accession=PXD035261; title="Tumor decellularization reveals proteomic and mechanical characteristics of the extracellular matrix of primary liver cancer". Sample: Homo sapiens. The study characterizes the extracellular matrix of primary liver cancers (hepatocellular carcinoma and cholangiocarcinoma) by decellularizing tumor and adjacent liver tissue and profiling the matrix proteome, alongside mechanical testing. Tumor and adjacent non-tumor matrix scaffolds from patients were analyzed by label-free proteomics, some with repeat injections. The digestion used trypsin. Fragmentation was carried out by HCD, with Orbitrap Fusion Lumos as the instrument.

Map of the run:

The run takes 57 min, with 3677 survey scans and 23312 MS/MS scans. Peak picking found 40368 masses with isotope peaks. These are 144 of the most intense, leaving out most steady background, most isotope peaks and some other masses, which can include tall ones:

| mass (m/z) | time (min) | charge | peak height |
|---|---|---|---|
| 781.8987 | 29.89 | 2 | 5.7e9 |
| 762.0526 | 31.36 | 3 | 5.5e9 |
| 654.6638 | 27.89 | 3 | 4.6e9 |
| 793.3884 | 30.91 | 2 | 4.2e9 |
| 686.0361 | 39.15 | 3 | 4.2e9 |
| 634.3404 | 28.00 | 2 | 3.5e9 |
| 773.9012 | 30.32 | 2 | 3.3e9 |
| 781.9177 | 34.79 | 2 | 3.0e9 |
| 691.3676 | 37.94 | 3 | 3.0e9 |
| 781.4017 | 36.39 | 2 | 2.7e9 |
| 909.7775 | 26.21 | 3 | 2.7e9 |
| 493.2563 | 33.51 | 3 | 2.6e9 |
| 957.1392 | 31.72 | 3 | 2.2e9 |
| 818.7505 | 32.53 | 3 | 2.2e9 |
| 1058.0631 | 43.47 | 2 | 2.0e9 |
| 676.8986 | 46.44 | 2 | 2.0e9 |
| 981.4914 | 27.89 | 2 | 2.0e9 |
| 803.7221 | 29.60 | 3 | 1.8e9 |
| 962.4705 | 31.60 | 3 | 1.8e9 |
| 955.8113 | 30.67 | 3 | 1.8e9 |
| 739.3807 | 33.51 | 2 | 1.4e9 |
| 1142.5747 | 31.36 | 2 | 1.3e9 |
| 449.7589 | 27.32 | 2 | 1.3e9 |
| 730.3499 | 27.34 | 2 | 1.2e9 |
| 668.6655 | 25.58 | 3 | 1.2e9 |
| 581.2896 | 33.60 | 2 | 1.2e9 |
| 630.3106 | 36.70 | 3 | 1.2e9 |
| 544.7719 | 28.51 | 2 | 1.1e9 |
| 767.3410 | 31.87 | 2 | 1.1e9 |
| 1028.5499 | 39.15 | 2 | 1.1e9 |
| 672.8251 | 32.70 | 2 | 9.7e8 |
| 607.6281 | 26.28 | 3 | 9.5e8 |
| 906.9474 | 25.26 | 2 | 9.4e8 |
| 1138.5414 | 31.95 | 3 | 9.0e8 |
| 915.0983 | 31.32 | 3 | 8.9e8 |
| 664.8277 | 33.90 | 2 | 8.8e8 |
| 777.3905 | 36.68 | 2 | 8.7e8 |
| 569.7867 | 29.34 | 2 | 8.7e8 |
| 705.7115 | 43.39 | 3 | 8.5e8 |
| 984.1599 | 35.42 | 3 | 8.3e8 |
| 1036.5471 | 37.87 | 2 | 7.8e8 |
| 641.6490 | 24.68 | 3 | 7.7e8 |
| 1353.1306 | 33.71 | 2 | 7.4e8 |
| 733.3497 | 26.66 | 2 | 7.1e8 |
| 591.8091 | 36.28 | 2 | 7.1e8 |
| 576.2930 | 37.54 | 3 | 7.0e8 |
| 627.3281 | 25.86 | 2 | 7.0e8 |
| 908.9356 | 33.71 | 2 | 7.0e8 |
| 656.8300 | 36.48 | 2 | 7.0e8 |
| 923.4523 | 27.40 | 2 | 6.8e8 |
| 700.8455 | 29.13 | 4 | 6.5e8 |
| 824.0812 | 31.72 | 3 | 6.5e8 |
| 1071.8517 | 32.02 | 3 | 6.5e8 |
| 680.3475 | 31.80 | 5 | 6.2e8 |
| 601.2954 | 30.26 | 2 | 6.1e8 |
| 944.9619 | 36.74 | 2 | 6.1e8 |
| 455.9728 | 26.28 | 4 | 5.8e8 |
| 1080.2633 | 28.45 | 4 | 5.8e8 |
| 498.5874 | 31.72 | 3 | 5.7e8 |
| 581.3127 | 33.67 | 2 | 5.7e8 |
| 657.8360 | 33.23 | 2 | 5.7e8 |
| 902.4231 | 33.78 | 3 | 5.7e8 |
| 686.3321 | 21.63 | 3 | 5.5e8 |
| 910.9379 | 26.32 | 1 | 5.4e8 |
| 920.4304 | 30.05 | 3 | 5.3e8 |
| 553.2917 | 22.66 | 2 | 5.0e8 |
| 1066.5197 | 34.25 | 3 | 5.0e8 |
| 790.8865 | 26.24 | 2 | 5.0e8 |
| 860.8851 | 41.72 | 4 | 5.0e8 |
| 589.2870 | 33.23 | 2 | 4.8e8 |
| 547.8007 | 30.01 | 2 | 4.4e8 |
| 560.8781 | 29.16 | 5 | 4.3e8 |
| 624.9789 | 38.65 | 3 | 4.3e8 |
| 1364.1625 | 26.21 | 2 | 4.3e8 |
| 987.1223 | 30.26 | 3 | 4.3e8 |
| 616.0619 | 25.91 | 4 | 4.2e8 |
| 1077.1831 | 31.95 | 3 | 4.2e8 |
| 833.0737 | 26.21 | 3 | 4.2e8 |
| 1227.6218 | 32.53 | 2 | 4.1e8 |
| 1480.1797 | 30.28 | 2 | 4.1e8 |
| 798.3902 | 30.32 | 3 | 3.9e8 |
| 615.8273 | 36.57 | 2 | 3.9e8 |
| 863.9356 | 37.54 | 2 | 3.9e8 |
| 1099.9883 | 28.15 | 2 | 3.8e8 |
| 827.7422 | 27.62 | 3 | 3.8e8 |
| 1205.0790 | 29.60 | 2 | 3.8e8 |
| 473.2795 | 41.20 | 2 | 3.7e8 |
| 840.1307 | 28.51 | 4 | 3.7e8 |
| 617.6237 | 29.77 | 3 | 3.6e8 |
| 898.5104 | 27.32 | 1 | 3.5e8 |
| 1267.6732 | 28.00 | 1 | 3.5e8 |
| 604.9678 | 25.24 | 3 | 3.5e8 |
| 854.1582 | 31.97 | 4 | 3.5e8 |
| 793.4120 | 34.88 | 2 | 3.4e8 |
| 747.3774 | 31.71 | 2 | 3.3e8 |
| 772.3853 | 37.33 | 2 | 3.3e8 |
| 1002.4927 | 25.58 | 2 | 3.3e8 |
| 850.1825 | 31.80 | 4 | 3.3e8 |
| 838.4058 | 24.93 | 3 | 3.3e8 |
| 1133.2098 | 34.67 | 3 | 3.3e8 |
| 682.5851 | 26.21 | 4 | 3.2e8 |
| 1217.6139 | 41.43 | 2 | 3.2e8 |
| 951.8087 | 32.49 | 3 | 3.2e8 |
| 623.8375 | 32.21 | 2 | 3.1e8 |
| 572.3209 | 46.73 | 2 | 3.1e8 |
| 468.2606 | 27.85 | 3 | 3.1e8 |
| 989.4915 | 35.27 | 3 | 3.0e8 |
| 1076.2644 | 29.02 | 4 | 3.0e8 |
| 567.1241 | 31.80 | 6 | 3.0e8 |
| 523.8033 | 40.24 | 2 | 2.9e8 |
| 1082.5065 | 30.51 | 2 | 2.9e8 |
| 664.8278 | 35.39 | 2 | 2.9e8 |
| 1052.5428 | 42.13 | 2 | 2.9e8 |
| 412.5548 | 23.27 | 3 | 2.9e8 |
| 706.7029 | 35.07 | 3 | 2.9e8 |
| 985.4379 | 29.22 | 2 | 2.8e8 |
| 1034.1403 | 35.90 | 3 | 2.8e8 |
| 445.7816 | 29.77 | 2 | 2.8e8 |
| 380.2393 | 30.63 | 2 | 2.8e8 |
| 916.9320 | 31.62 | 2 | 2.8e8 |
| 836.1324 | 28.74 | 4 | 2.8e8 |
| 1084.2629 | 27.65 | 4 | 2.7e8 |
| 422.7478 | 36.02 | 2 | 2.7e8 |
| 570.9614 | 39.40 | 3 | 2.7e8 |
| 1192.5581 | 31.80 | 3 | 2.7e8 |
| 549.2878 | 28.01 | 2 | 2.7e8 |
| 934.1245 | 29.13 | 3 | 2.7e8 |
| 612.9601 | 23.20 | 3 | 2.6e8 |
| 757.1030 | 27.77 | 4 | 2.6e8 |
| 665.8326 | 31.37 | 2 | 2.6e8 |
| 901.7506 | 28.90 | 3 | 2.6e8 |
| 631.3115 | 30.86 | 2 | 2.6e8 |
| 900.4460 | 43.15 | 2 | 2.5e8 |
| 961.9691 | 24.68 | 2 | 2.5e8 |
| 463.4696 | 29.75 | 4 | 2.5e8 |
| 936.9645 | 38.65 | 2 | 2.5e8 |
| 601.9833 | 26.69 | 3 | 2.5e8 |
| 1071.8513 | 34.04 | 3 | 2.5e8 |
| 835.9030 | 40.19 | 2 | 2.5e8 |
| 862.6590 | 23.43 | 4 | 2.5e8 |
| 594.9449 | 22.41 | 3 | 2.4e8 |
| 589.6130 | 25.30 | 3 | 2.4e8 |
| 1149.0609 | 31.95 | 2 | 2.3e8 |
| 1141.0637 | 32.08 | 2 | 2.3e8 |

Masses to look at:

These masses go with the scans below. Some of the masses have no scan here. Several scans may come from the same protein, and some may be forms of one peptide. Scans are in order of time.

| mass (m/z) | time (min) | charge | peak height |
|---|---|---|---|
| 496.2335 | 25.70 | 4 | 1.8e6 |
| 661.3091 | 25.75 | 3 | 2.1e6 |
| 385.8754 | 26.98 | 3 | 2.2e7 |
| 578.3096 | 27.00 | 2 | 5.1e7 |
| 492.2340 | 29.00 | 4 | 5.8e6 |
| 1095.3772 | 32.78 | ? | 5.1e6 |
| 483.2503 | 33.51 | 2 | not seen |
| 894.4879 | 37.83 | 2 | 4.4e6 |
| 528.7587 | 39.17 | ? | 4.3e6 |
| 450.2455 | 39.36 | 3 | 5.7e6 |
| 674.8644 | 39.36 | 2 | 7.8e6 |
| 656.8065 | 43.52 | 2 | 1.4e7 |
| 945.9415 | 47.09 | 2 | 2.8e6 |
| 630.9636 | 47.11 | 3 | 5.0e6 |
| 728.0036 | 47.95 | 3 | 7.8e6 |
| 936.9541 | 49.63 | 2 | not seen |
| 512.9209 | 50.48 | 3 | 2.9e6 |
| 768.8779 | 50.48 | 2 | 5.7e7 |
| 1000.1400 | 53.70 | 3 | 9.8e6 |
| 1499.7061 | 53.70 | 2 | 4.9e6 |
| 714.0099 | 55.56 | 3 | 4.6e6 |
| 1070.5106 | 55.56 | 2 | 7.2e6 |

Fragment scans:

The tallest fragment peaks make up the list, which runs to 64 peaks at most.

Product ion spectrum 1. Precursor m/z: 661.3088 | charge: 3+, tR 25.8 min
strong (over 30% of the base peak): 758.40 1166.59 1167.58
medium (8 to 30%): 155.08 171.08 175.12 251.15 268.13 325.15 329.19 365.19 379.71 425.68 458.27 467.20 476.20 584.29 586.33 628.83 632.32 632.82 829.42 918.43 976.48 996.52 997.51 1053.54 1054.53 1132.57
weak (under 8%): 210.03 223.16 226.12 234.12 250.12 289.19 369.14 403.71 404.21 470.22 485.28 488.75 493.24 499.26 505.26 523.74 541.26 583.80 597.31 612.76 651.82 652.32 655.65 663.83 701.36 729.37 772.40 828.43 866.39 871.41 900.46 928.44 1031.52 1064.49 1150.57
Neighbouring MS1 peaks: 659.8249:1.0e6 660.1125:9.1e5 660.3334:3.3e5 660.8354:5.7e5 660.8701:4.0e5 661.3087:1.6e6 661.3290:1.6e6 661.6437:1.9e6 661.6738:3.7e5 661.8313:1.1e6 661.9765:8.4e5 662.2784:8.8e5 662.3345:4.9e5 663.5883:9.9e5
ID: LHDAM[Oxidation]HETLC[Carbamidomethyl]PGVTDAAK
Chance of being right: 0.90
From: Collagen alpha-3(VI) chain (COL6A3, P12111)
Ions assigned: 758.40 = y8 | 251.15 = b2 | 476.20 = b8^2 | 918.43 = y9 | 467.20 = b8-H2O^2 | 379.71 = y8^2 | 425.68 = b7^2 | 1132.57 = y11 | 505.26 = y5 | 866.39 = y16^2 | 470.22 = int(PGVTD) | 223.16 = a2 | 612.76 = b10^2 | 404.21 = y4 | 289.19 = y3 | 1031.52 = y10 | 1064.49 = b9 | 541.26 = int(PGVTDA) | 523.74 = b9-H2O^2

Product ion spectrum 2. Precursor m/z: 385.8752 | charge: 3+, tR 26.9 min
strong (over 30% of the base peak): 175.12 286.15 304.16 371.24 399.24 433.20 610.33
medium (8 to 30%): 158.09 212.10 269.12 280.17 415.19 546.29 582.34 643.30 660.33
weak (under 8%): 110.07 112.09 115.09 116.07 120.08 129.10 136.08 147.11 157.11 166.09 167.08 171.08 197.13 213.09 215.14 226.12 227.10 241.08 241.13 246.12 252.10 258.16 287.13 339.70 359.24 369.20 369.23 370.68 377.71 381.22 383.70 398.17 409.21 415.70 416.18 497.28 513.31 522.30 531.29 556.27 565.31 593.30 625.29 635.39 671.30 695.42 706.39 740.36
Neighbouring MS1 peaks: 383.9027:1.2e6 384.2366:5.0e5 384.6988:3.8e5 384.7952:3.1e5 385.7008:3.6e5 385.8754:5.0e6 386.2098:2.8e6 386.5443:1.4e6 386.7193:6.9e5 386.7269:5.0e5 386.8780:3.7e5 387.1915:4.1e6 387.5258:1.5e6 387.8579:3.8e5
ID: RELPNIEER
Chance of being right: 0.99
From: Collagen alpha-3(VI) chain (COL6A3, P12111)
Ions assigned: 399.24 = b3 | 304.16 = y2 | 433.20 = y3 | 286.15 = b2 | 610.33 = b5 | 371.24 = a3 | 175.12 = y1 | 546.29 = y4 | 415.19 = y3-H2O | 582.34 = a5 | 643.30 = y5-NH3 | 660.33 = y5 | 212.10 = int(PN) | 269.12 = b2-NH3 | 158.09 = y1-NH3 | 740.36 = y6-NH3 | 287.13 = y2-NH3 | 258.16 = a2 | 593.30 = b5-NH3 | 112.09 = immonium R-NH3 | 157.11 = y1-H2O | 381.22 = b3-H2O | 706.39 = b6-NH3 | 416.18 = y3-NH3 | 370.68 = y6-NH3^2

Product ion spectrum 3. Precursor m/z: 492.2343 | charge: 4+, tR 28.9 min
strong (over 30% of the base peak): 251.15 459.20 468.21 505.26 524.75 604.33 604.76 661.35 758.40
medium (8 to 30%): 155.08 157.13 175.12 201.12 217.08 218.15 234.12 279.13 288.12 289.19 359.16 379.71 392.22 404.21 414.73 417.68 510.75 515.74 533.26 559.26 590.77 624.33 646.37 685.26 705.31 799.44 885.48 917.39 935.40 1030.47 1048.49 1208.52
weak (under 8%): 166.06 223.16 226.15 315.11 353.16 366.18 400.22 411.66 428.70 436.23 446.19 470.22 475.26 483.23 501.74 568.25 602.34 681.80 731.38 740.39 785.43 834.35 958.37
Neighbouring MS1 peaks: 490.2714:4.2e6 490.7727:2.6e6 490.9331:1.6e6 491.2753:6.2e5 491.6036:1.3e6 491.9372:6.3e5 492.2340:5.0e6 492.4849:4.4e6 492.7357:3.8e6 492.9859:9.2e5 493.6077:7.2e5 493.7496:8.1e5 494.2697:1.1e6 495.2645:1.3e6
Relative to scan 1, this peptide measures about 16.00 Da lighter. Recurring here: that scan's b2, y3, y4, y5, y8 and y8^2. Shifted by that mass, divided by the ion's charge: that scan's b7^2 to 417.68, b8^2 to 468.21, b9 to 1048.49, b10^2 to 604.76.
ID: LHDAMHETLC[Carbamidomethyl]PGVTDAAK
Chance of being right: 0.99
From: Collagen alpha-3(VI) chain (COL6A3, P12111)
Ions assigned: 505.26 = y5 | 468.21 = b8^2 | 459.20 = b8-H2O^2 | 604.76 = b10^2 | 524.75 = b9^2 | 758.40 = y8 | 661.35 = y7 | 604.33 = y6 | 251.15 = b2 | 379.71 = y8^2 | 289.19 = y3 | 515.74 = b9-H2O^2 | 404.21 = y4 | 288.12 = int(TDA) | 417.68 = b7^2 | 201.12 = y2-NH3 | 218.15 = y2 | 155.08 = int(PG) | 1048.49 = b9 | 217.08 = int(TD) | 935.40 = b8 | 917.39 = b8-H2O | 705.31 = b6 | 1208.52 = b10 | 1030.47 = b9-H2O | 359.16 = int(TDAA) | 681.80 = b12^2 | 315.11 = int(C[Carbamidomethyl]PG) | 834.35 = b7 | 568.25 = b5 | 740.39 = y8-H2O | 470.22 = int(PGVTD) | 353.16 = b6^2 | 223.16 = a2 | 366.18 = b3

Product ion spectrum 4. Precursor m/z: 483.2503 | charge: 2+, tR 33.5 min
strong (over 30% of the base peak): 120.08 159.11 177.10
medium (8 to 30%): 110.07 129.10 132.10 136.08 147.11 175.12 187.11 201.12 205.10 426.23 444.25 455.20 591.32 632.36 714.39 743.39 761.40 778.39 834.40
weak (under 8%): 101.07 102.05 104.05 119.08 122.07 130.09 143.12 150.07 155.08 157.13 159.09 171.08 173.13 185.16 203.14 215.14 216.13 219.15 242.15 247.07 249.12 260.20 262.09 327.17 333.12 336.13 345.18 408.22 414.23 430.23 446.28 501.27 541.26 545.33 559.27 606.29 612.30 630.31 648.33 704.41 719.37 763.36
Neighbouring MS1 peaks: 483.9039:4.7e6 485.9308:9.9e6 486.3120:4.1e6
ID: GFESKVDAI
Chance of being right: 0.99
From: Collagen alpha-3(VI) chain (COL6A3, P12111)
Ions assigned: 177.10 = a2 | 120.08 = immonium F | 761.40 = y7 | 205.10 = b2 | 632.36 = y6 | 132.10 = y1 | 834.40 = b8 | 743.39 = y7-H2O | 444.25 = int(ESKV) | 102.05 = immonium E | 763.36 = b7 | 203.14 = y2 | 327.17 = int(ESK-H2O) | 345.18 = int(ESK) | 545.33 = y5 | 430.23 = int(SKVD) | 414.23 = int(KVDA) | 648.33 = b6

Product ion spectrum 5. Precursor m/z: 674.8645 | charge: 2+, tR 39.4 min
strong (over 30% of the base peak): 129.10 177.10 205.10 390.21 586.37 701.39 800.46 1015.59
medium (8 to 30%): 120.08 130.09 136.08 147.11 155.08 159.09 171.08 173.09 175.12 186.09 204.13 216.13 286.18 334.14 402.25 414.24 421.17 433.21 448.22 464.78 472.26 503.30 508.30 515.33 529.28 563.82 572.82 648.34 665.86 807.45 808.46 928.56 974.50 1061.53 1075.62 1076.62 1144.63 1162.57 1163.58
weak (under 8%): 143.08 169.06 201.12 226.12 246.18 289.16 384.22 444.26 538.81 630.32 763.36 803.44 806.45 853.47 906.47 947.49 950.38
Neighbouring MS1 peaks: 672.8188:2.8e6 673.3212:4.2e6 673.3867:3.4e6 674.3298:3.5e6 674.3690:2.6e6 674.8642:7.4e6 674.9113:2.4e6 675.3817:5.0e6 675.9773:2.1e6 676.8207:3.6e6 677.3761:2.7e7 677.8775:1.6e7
Against scan 4, this peptide measures about 383.23 Da heavier. Recurring here: that scan's b2, b6 and b7. Shifted by that mass: scan 4's y1 to 515.33 (y4 here), y2 to 586.37 (y5 here), y5 to 928.56 (y8 here), y6 to 1015.59 (y9 here), y7 to 1144.63 (y10 here).
ID: GFESKVDAILNR
Chance of being right: 0.99
From: Collagen alpha-3(VI) chain (COL6A3, P12111)
Ions assigned: 800.46 = y7 | 701.39 = y6 | 177.10 = a2 | 1015.59 = y9 | 586.37 = y5 | 205.10 = b2 | 216.13 = int(SK) | 928.56 = y8 | 120.08 = immonium F | 508.30 = y9^2 | 1144.63 = y10 | 175.12 = y1 | 402.25 = y3 | 334.14 = b3 | 648.34 = b6 | 515.33 = y4 | 464.78 = y8^2 | 665.86 = precursor-H2O^2 | 572.82 = y10^2 | 563.82 = y10-H2O^2 | 421.17 = b4 | 414.24 = int(KVDA) | 289.16 = y2 | 630.32 = b6-H2O | 947.49 = b9 | 763.36 = b7

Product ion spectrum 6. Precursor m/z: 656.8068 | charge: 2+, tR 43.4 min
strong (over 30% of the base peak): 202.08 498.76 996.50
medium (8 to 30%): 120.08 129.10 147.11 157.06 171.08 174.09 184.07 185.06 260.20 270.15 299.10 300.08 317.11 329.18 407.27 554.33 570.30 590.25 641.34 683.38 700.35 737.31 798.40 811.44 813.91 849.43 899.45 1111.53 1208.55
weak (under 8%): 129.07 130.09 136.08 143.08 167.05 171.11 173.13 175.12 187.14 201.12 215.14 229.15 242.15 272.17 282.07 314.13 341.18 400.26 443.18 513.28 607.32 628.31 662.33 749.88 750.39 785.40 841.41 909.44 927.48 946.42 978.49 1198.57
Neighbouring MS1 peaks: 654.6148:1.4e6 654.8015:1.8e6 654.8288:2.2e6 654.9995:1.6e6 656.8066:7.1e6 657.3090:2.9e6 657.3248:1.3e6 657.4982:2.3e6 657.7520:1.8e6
ID: NSDPTDEFFLK
Chance of being right: 0.99
From: Collagen alpha-3(VI) chain (COL6A3, P12111)
Ions assigned: 996.50 = y8 | 202.08 = b2 | 498.76 = y8^2 | 899.45 = y7 | 1111.53 = y9 | 174.09 = a2 | 185.06 = b2-NH3 | 317.11 = b3 | 798.40 = y6 | 129.10 = y1-H2O | 120.08 = immonium F | 184.07 = b2-H2O | 554.33 = y4 | 300.08 = b3-NH3 | 737.31 = int(PTDEFF) | 683.38 = y5 | 147.11 = y1 | 299.10 = b3-H2O | 407.27 = y3 | 590.25 = int(PTDEF) | 260.20 = y2 | 443.18 = int(PTDE) | 978.49 = y8-H2O | 314.13 = int(DPT) | 130.09 = y1-NH3 | 1198.57 = y10

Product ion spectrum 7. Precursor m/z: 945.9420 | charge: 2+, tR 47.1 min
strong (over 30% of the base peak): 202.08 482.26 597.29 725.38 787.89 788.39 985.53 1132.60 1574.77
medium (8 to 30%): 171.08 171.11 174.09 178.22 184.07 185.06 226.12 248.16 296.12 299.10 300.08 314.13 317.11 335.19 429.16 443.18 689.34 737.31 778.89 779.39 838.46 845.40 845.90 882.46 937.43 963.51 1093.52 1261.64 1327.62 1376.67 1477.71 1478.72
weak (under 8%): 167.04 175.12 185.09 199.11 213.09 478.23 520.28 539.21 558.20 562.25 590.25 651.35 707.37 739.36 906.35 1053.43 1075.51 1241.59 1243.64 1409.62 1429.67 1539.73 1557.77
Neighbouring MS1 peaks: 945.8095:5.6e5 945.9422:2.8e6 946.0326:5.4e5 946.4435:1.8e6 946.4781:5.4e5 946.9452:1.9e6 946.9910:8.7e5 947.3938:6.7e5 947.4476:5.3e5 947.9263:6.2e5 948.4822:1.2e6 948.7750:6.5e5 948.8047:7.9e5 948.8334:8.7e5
Compared with scan 6, the neutral mass is about 578.27 Da heavier. The peaks in common include that scan's b2 and b3. Shifted by that mass: that scan's y1 to 725.38 (y6 here), y2 to 838.46 (y7 here), y3 to 985.53 (y8 here), y4 to 1132.60 (y9 here), y5 to 1261.64 (y10 here).
ID: NSDPTDEFFLKDFSTK
Chance of being right: 0.99
From: Collagen alpha-3(VI) chain (COL6A3, P12111)
Ions assigned: 788.39 = y13^2+i | 787.89 = y13^2 | 1574.77 = y13 | 202.08 = b2 | 1132.60 = y9 | 597.29 = y5 | 725.38 = y6 | 985.53 = y8 | 482.26 = y4 | 838.46 = y7 | 1261.64 = y10 | 314.13 = int(DPT) | 1376.67 = y11 | 443.18 = int(PTDE) | 317.11 = b3 | 335.19 = y3 | 248.16 = y2 | 1478.72 = y12+i | 299.10 = b3-H2O | 184.07 = b2-H2O | 845.90 = y14^2+i | 937.43 = precursor-NH3^2 | 1477.71 = y12 | 779.39 = y13-H2O^2+i | 185.06 = b2-NH3 | 300.08 = b3-NH3 | 845.40 = y14^2 | 737.31 = int(PTDEFF) | 174.09 = a2 | 171.11 = int(PT-CO) | 296.12 = int(DPT-H2O) | 429.16 = int(DPTD) | 778.89 = y13-H2O^2 | 1409.62 = b12 | 739.36 = y12^2 | 185.09 = int(DP-CO) | 199.11 = int(PT) | 1243.64 = y10-H2O | 590.25 = int(PTDEF) | 213.09 = int(DP) | 906.35 = b8 | 478.23 = int(KDFS) | 707.37 = y6-H2O | 539.21 = int(DEFF)

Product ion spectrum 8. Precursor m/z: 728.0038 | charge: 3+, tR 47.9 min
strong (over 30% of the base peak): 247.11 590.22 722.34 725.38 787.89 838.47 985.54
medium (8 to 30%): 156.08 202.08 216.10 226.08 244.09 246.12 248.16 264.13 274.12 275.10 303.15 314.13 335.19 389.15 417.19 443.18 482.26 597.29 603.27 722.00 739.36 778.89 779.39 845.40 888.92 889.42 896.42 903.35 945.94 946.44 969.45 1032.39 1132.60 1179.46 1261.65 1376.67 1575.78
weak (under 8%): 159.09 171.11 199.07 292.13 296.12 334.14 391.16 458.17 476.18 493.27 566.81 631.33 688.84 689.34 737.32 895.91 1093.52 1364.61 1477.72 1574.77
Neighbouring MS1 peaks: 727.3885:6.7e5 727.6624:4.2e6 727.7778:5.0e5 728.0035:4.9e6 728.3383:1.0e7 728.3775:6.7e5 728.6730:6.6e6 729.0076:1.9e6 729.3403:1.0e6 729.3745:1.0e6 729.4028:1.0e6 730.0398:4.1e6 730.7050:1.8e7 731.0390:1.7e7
Compared with scan 7, this peptide measures about 291.12 Da heavier. Recurring here: scan 7's y9, y10, y11, y12, y12^2, y13, y13^2 and y14^2.
ID: QYNSDPTDEFFLKDFSTK
Chance of being right: 0.99
From: Collagen alpha-3(VI) chain (COL6A3, P12111)
Ions assigned: 787.89 = y13^2 | 722.34 = precursor-NH3^3 | 985.54 = y8 | 590.22 = b5-H2O | 725.38 = y6 | 838.47 = y7 | 264.13 = a2 | 389.15 = b3-NH3 | 597.29 = y5 | 482.26 = y4 | 722.00 = precursor-H2O^3 | 1132.60 = y9 | 275.10 = b2-NH3 | 1032.39 = b9-H2O | 443.18 = int(PTDE) | 845.40 = y14^2 | 889.42 = y15^2+i | 1376.67 = y11 | 739.36 = y12^2 | 314.13 = int(DPT) | 946.44 = y16^2+i | 248.16 = y2 | 779.39 = y13-H2O^2+i | 1261.65 = y10 | 778.89 = y13-H2O^2 | 903.35 = b8-H2O | 335.19 = y3 | 888.92 = y15^2 | 1575.78 = y13+i | 1179.46 = b10-H2O | 945.94 = y16^2 | 202.08 = int(NS) | 274.12 = b2-H2O | 1477.72 = y12 | 689.34 = y11^2+i | 292.13 = b2 | 1574.77 = y13 | 688.84 = y11^2 | 493.27 = y8^2 | 566.81 = y9^2 | 296.12 = int(DPT-H2O) | 631.33 = y10^2 | 476.18 = b4-NH3

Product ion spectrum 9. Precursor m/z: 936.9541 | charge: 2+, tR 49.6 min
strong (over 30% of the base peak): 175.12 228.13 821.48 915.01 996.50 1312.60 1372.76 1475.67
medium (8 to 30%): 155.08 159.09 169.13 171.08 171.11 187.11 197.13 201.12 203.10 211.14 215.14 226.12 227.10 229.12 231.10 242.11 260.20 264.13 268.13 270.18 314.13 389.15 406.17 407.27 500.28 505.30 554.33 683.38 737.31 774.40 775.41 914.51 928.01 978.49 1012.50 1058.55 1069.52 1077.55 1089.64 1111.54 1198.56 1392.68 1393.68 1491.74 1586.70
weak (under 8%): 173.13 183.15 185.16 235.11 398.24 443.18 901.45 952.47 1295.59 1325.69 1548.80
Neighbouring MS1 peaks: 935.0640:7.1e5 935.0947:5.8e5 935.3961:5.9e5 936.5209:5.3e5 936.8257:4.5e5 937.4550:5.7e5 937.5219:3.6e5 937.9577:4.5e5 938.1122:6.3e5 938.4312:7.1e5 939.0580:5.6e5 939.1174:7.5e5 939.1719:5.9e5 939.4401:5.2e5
Compared with scan 6, this peptide measures about 560.29 Da heavier. Recurring here: scan 6's y2, y3, y4, y5, y8, y9 and y10.
ID: GLVQYNSDPTDEFFLK
Chance of being right: 0.99
From: Collagen alpha-3(VI) chain (COL6A3, P12111)
Ions assigned: 996.50 = y8 | 1475.67 = y12 | 1312.60 = y11 | 1198.56 = y10 | 171.11 = b2 | 1111.54 = y9 | 270.18 = b3 | 683.38 = y5 | 554.33 = y4 | 407.27 = y3 | 1586.70 = y13-NH3 | 260.20 = y2 | 978.49 = y8-H2O | 314.13 = int(DPT) | 406.17 = int(QYN) | 737.31 = int(PTDEFF) | 1295.59 = y11-NH3 | 443.18 = int(PTDE) | 398.24 = b4

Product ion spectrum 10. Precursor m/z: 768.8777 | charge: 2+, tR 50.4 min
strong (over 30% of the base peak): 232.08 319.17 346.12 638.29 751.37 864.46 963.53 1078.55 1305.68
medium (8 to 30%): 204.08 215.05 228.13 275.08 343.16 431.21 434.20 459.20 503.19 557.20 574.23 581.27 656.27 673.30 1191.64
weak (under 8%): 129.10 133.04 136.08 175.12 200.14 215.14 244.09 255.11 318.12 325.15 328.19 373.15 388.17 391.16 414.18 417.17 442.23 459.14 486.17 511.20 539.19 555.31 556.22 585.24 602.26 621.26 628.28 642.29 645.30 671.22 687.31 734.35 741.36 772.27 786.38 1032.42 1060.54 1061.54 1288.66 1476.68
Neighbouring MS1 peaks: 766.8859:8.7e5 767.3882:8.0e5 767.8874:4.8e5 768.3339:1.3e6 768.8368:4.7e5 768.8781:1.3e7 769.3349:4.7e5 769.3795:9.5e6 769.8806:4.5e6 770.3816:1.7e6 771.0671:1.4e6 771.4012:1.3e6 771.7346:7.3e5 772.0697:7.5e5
ID: AC[Carbamidomethyl]NLDVILGFDGSR
Chance of being right: 0.99
From: Collagen alpha-3(VI) chain (COL6A3, P12111)
Ions assigned: 864.46 = y8 | 1078.55 = y10 | 751.37 = y7 | 638.29 = y6 | 963.53 = y9 | 319.17 = y3 | 232.08 = b2 | 1305.68 = y12 | 346.12 = b3 | 1191.64 = y11 | 574.23 = b5 | 673.30 = b6 | 459.20 = b4 | 275.08 = int(C[Carbamidomethyl]N) | 228.13 = int(NL) | 581.27 = y5 | 434.20 = y4 | 656.27 = b6-NH3 | 431.21 = a4 | 204.08 = a2 | 343.16 = int(NLD) | 557.20 = b5-NH3 | 503.19 = int(C[Carbamidomethyl]NLD) | 200.14 = int(NL-CO) | 175.12 = y1 | 388.17 = int(C[Carbamidomethyl]NL) | 786.38 = b7 | 442.23 = int(NLDV) | 1288.66 = y12-NH3 | 328.19 = int(LDV) | 556.22 = b5-H2O | 645.30 = a6 | 621.26 = y6-NH3 | 734.35 = y7-NH3 | 417.17 = y4-NH3 | 133.04 = immonium C(cam) | 1061.54 = y10-NH3 | 318.12 = a3 | 1060.54 = y10-H2O

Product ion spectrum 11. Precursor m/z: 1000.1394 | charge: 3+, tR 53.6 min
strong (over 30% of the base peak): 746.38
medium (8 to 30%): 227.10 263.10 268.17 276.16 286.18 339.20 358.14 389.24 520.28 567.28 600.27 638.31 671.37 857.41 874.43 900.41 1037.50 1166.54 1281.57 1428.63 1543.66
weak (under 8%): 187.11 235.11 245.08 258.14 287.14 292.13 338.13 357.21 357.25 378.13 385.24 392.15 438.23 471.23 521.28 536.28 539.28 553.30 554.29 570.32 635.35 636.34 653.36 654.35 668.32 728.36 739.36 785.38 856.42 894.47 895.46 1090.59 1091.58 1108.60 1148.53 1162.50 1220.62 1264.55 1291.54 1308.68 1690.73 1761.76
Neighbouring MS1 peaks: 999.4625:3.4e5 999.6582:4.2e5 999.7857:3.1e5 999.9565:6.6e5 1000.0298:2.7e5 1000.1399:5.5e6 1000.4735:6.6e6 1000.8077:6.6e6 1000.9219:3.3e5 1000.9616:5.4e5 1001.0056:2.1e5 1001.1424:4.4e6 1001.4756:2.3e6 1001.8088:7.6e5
ID: VSVVANTPSGPVEAFDFDEYQPEMLEK
Chance of being right: 0.99
From: Collagen alpha-3(VI) chain (COL6A3, P12111)
Ions assigned: 746.38 = y6 | 1037.50 = y8 | 268.17 = b3-H2O | 1281.57 = y10 | 857.41 = y7-NH3 | 1543.66 = y12 | 389.24 = y3 | 1428.63 = y11 | 520.28 = y4 | 358.14 = int(PEM) | 1166.54 = y9 | 567.28 = int(PSGPVE) | 671.37 = b7 | 874.43 = y7 | 263.10 = int(FD) | 286.18 = b3 | 227.10 = int(PE) | 600.27 = int(PEMLE) | 276.16 = y2 | 258.14 = y2-H2O | 1690.73 = y13 | 856.42 = y7-H2O | 438.23 = int(PSGPV) | 471.23 = int(PEML) | 385.24 = b4 | 654.35 = b7-NH3 | 357.21 = int(SVVA) | 245.08 = int(DE) | 357.25 = a4 | 653.36 = b7-H2O | 570.32 = b6 | 235.11 = int(FD-CO) | 1761.76 = y14 | 292.13 = int(YQ) | 392.15 = int(FDE) | 894.47 = b10-H2O | 378.13 = int(DFD) | 287.14 = int(ANT) | 1148.53 = y9-H2O | 187.11 = b2 | 553.30 = b6-NH3 | 1308.68 = b14 | 1091.58 = b12-NH3 | 1108.60 = b12 | 1264.55 = y10-NH3 | 895.46 = b10-NH3 | 1220.62 = b13-NH3 | 728.36 = y6-H2O | 1090.59 = b12-H2O

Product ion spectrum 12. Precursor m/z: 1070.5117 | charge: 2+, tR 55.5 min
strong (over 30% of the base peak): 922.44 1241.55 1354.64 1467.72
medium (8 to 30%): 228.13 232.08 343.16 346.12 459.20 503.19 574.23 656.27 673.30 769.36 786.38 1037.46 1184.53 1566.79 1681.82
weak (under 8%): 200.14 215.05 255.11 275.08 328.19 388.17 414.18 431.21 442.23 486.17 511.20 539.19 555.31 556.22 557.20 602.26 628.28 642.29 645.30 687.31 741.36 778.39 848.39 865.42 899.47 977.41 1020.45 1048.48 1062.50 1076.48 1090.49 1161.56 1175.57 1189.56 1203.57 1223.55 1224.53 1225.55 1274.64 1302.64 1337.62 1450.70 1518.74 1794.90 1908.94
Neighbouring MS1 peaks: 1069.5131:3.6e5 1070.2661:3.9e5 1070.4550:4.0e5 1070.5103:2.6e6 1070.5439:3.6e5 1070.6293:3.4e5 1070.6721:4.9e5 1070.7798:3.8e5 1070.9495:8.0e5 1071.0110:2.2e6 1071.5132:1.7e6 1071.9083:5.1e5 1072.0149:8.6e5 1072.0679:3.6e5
Against scan 10, this peptide measures about 603.27 Da heavier. The peaks in common include scan 10's b2, b3, b4, b5, b6 and b7. Moved by the same mass: that scan's y1 to 778.39 (y6 here), y3 to 922.44 (y8 here), y4 to 1037.46 (y9 here), y5 to 1184.53 (y10 here), y6 to 1241.55 (y11 here).
ID: AC[Carbamidomethyl]NLDVILGFDGSRDQNVF
Chance of being right: 0.99
From: Collagen alpha-3(VI) chain (COL6A3, P12111)
Ions assigned: 1241.55 = y11 | 1354.64 = y12 | 1467.72 = y13 | 922.44 = y8 | 232.08 = b2 | 673.30 = b6 | 1037.46 = y9 | 1681.82 = y15 | 346.12 = b3 | 1184.53 = y10 | 574.23 = b5 | 1566.79 = y14 | 656.27 = b6-NH3 | 786.38 = b7 | 459.20 = b4 | 503.19 = int(C[Carbamidomethyl]NLD) | 769.36 = b7-NH3 | 228.13 = int(NL) | 343.16 = int(NLD) | 557.20 = b5-NH3 | 275.08 = int(C[Carbamidomethyl]N) | 442.23 = int(NLDV) | 431.21 = a4 | 1224.53 = y11-NH3 | 1337.62 = y12-NH3 | 388.17 = int(C[Carbamidomethyl]NL) | 645.30 = a6 | 556.22 = b5-H2O | 328.19 = int(LDV) | 899.47 = b8 | 778.39 = y6 | 1794.90 = y16 | 1518.74 = b14 | 1450.70 = y13-NH3 | 865.42 = y7 | 1223.55 = y11-H2O | 1020.45 = y9-NH3 | 200.14 = int(NL-CO) | 1908.94 = y17 | 848.39 = y7-NH3

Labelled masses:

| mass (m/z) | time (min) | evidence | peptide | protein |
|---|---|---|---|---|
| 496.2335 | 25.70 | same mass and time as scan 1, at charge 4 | LHDAM[Oxidation]HETLC[Carbamidomethyl]PGVTDAAK | COL6A3 |
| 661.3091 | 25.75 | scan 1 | LHDAM[Oxidation]HETLC[Carbamidomethyl]PGVTDAAK | COL6A3 |
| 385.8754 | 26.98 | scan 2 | RELPNIEER | COL6A3 |
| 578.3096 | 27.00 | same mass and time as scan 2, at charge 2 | RELPNIEER | COL6A3 |
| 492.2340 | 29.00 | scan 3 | LHDAMHETLC[Carbamidomethyl]PGVTDAAK | COL6A3 |
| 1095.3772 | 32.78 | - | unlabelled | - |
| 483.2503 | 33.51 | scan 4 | GFESKVDAI | COL6A3 |
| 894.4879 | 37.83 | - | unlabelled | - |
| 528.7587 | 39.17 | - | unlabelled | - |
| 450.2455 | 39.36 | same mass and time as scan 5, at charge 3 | GFESKVDAILNR | COL6A3 |
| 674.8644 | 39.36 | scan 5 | GFESKVDAILNR | COL6A3 |
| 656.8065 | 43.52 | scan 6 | NSDPTDEFFLK | COL6A3 |
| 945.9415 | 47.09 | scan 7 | NSDPTDEFFLKDFSTK | COL6A3 |
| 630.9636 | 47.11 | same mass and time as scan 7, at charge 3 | NSDPTDEFFLKDFSTK | COL6A3 |
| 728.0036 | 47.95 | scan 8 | QYNSDPTDEFFLKDFSTK | COL6A3 |
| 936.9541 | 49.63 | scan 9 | GLVQYNSDPTDEFFLK | COL6A3 |
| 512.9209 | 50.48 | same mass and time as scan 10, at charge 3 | AC[Carbamidomethyl]NLDVILGFDGSR | COL6A3 |
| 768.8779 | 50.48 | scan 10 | AC[Carbamidomethyl]NLDVILGFDGSR | COL6A3 |
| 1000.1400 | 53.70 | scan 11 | VSVVANTPSGPVEAFDFDEYQPEMLEK | COL6A3 |
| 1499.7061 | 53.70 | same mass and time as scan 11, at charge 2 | VSVVANTPSGPVEAFDFDEYQPEMLEK | COL6A3 |
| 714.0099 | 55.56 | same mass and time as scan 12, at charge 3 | AC[Carbamidomethyl]NLDVILGFDGSRDQNVF | COL6A3 |
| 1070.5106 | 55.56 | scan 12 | AC[Carbamidomethyl]NLDVILGFDGSRDQNVF | COL6A3 |

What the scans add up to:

- Scans 1, 2, 3, 4, 5, 6, 7, 8, 9, 10, 11 and 12: 11 peptides of Collagen alpha-3(VI) chain (COL6A3, P12111). These scans cover residues 1600-1608, 1679-1699, 1816-1852, 1857-1868 and 1887-1913 of its 3177 residues.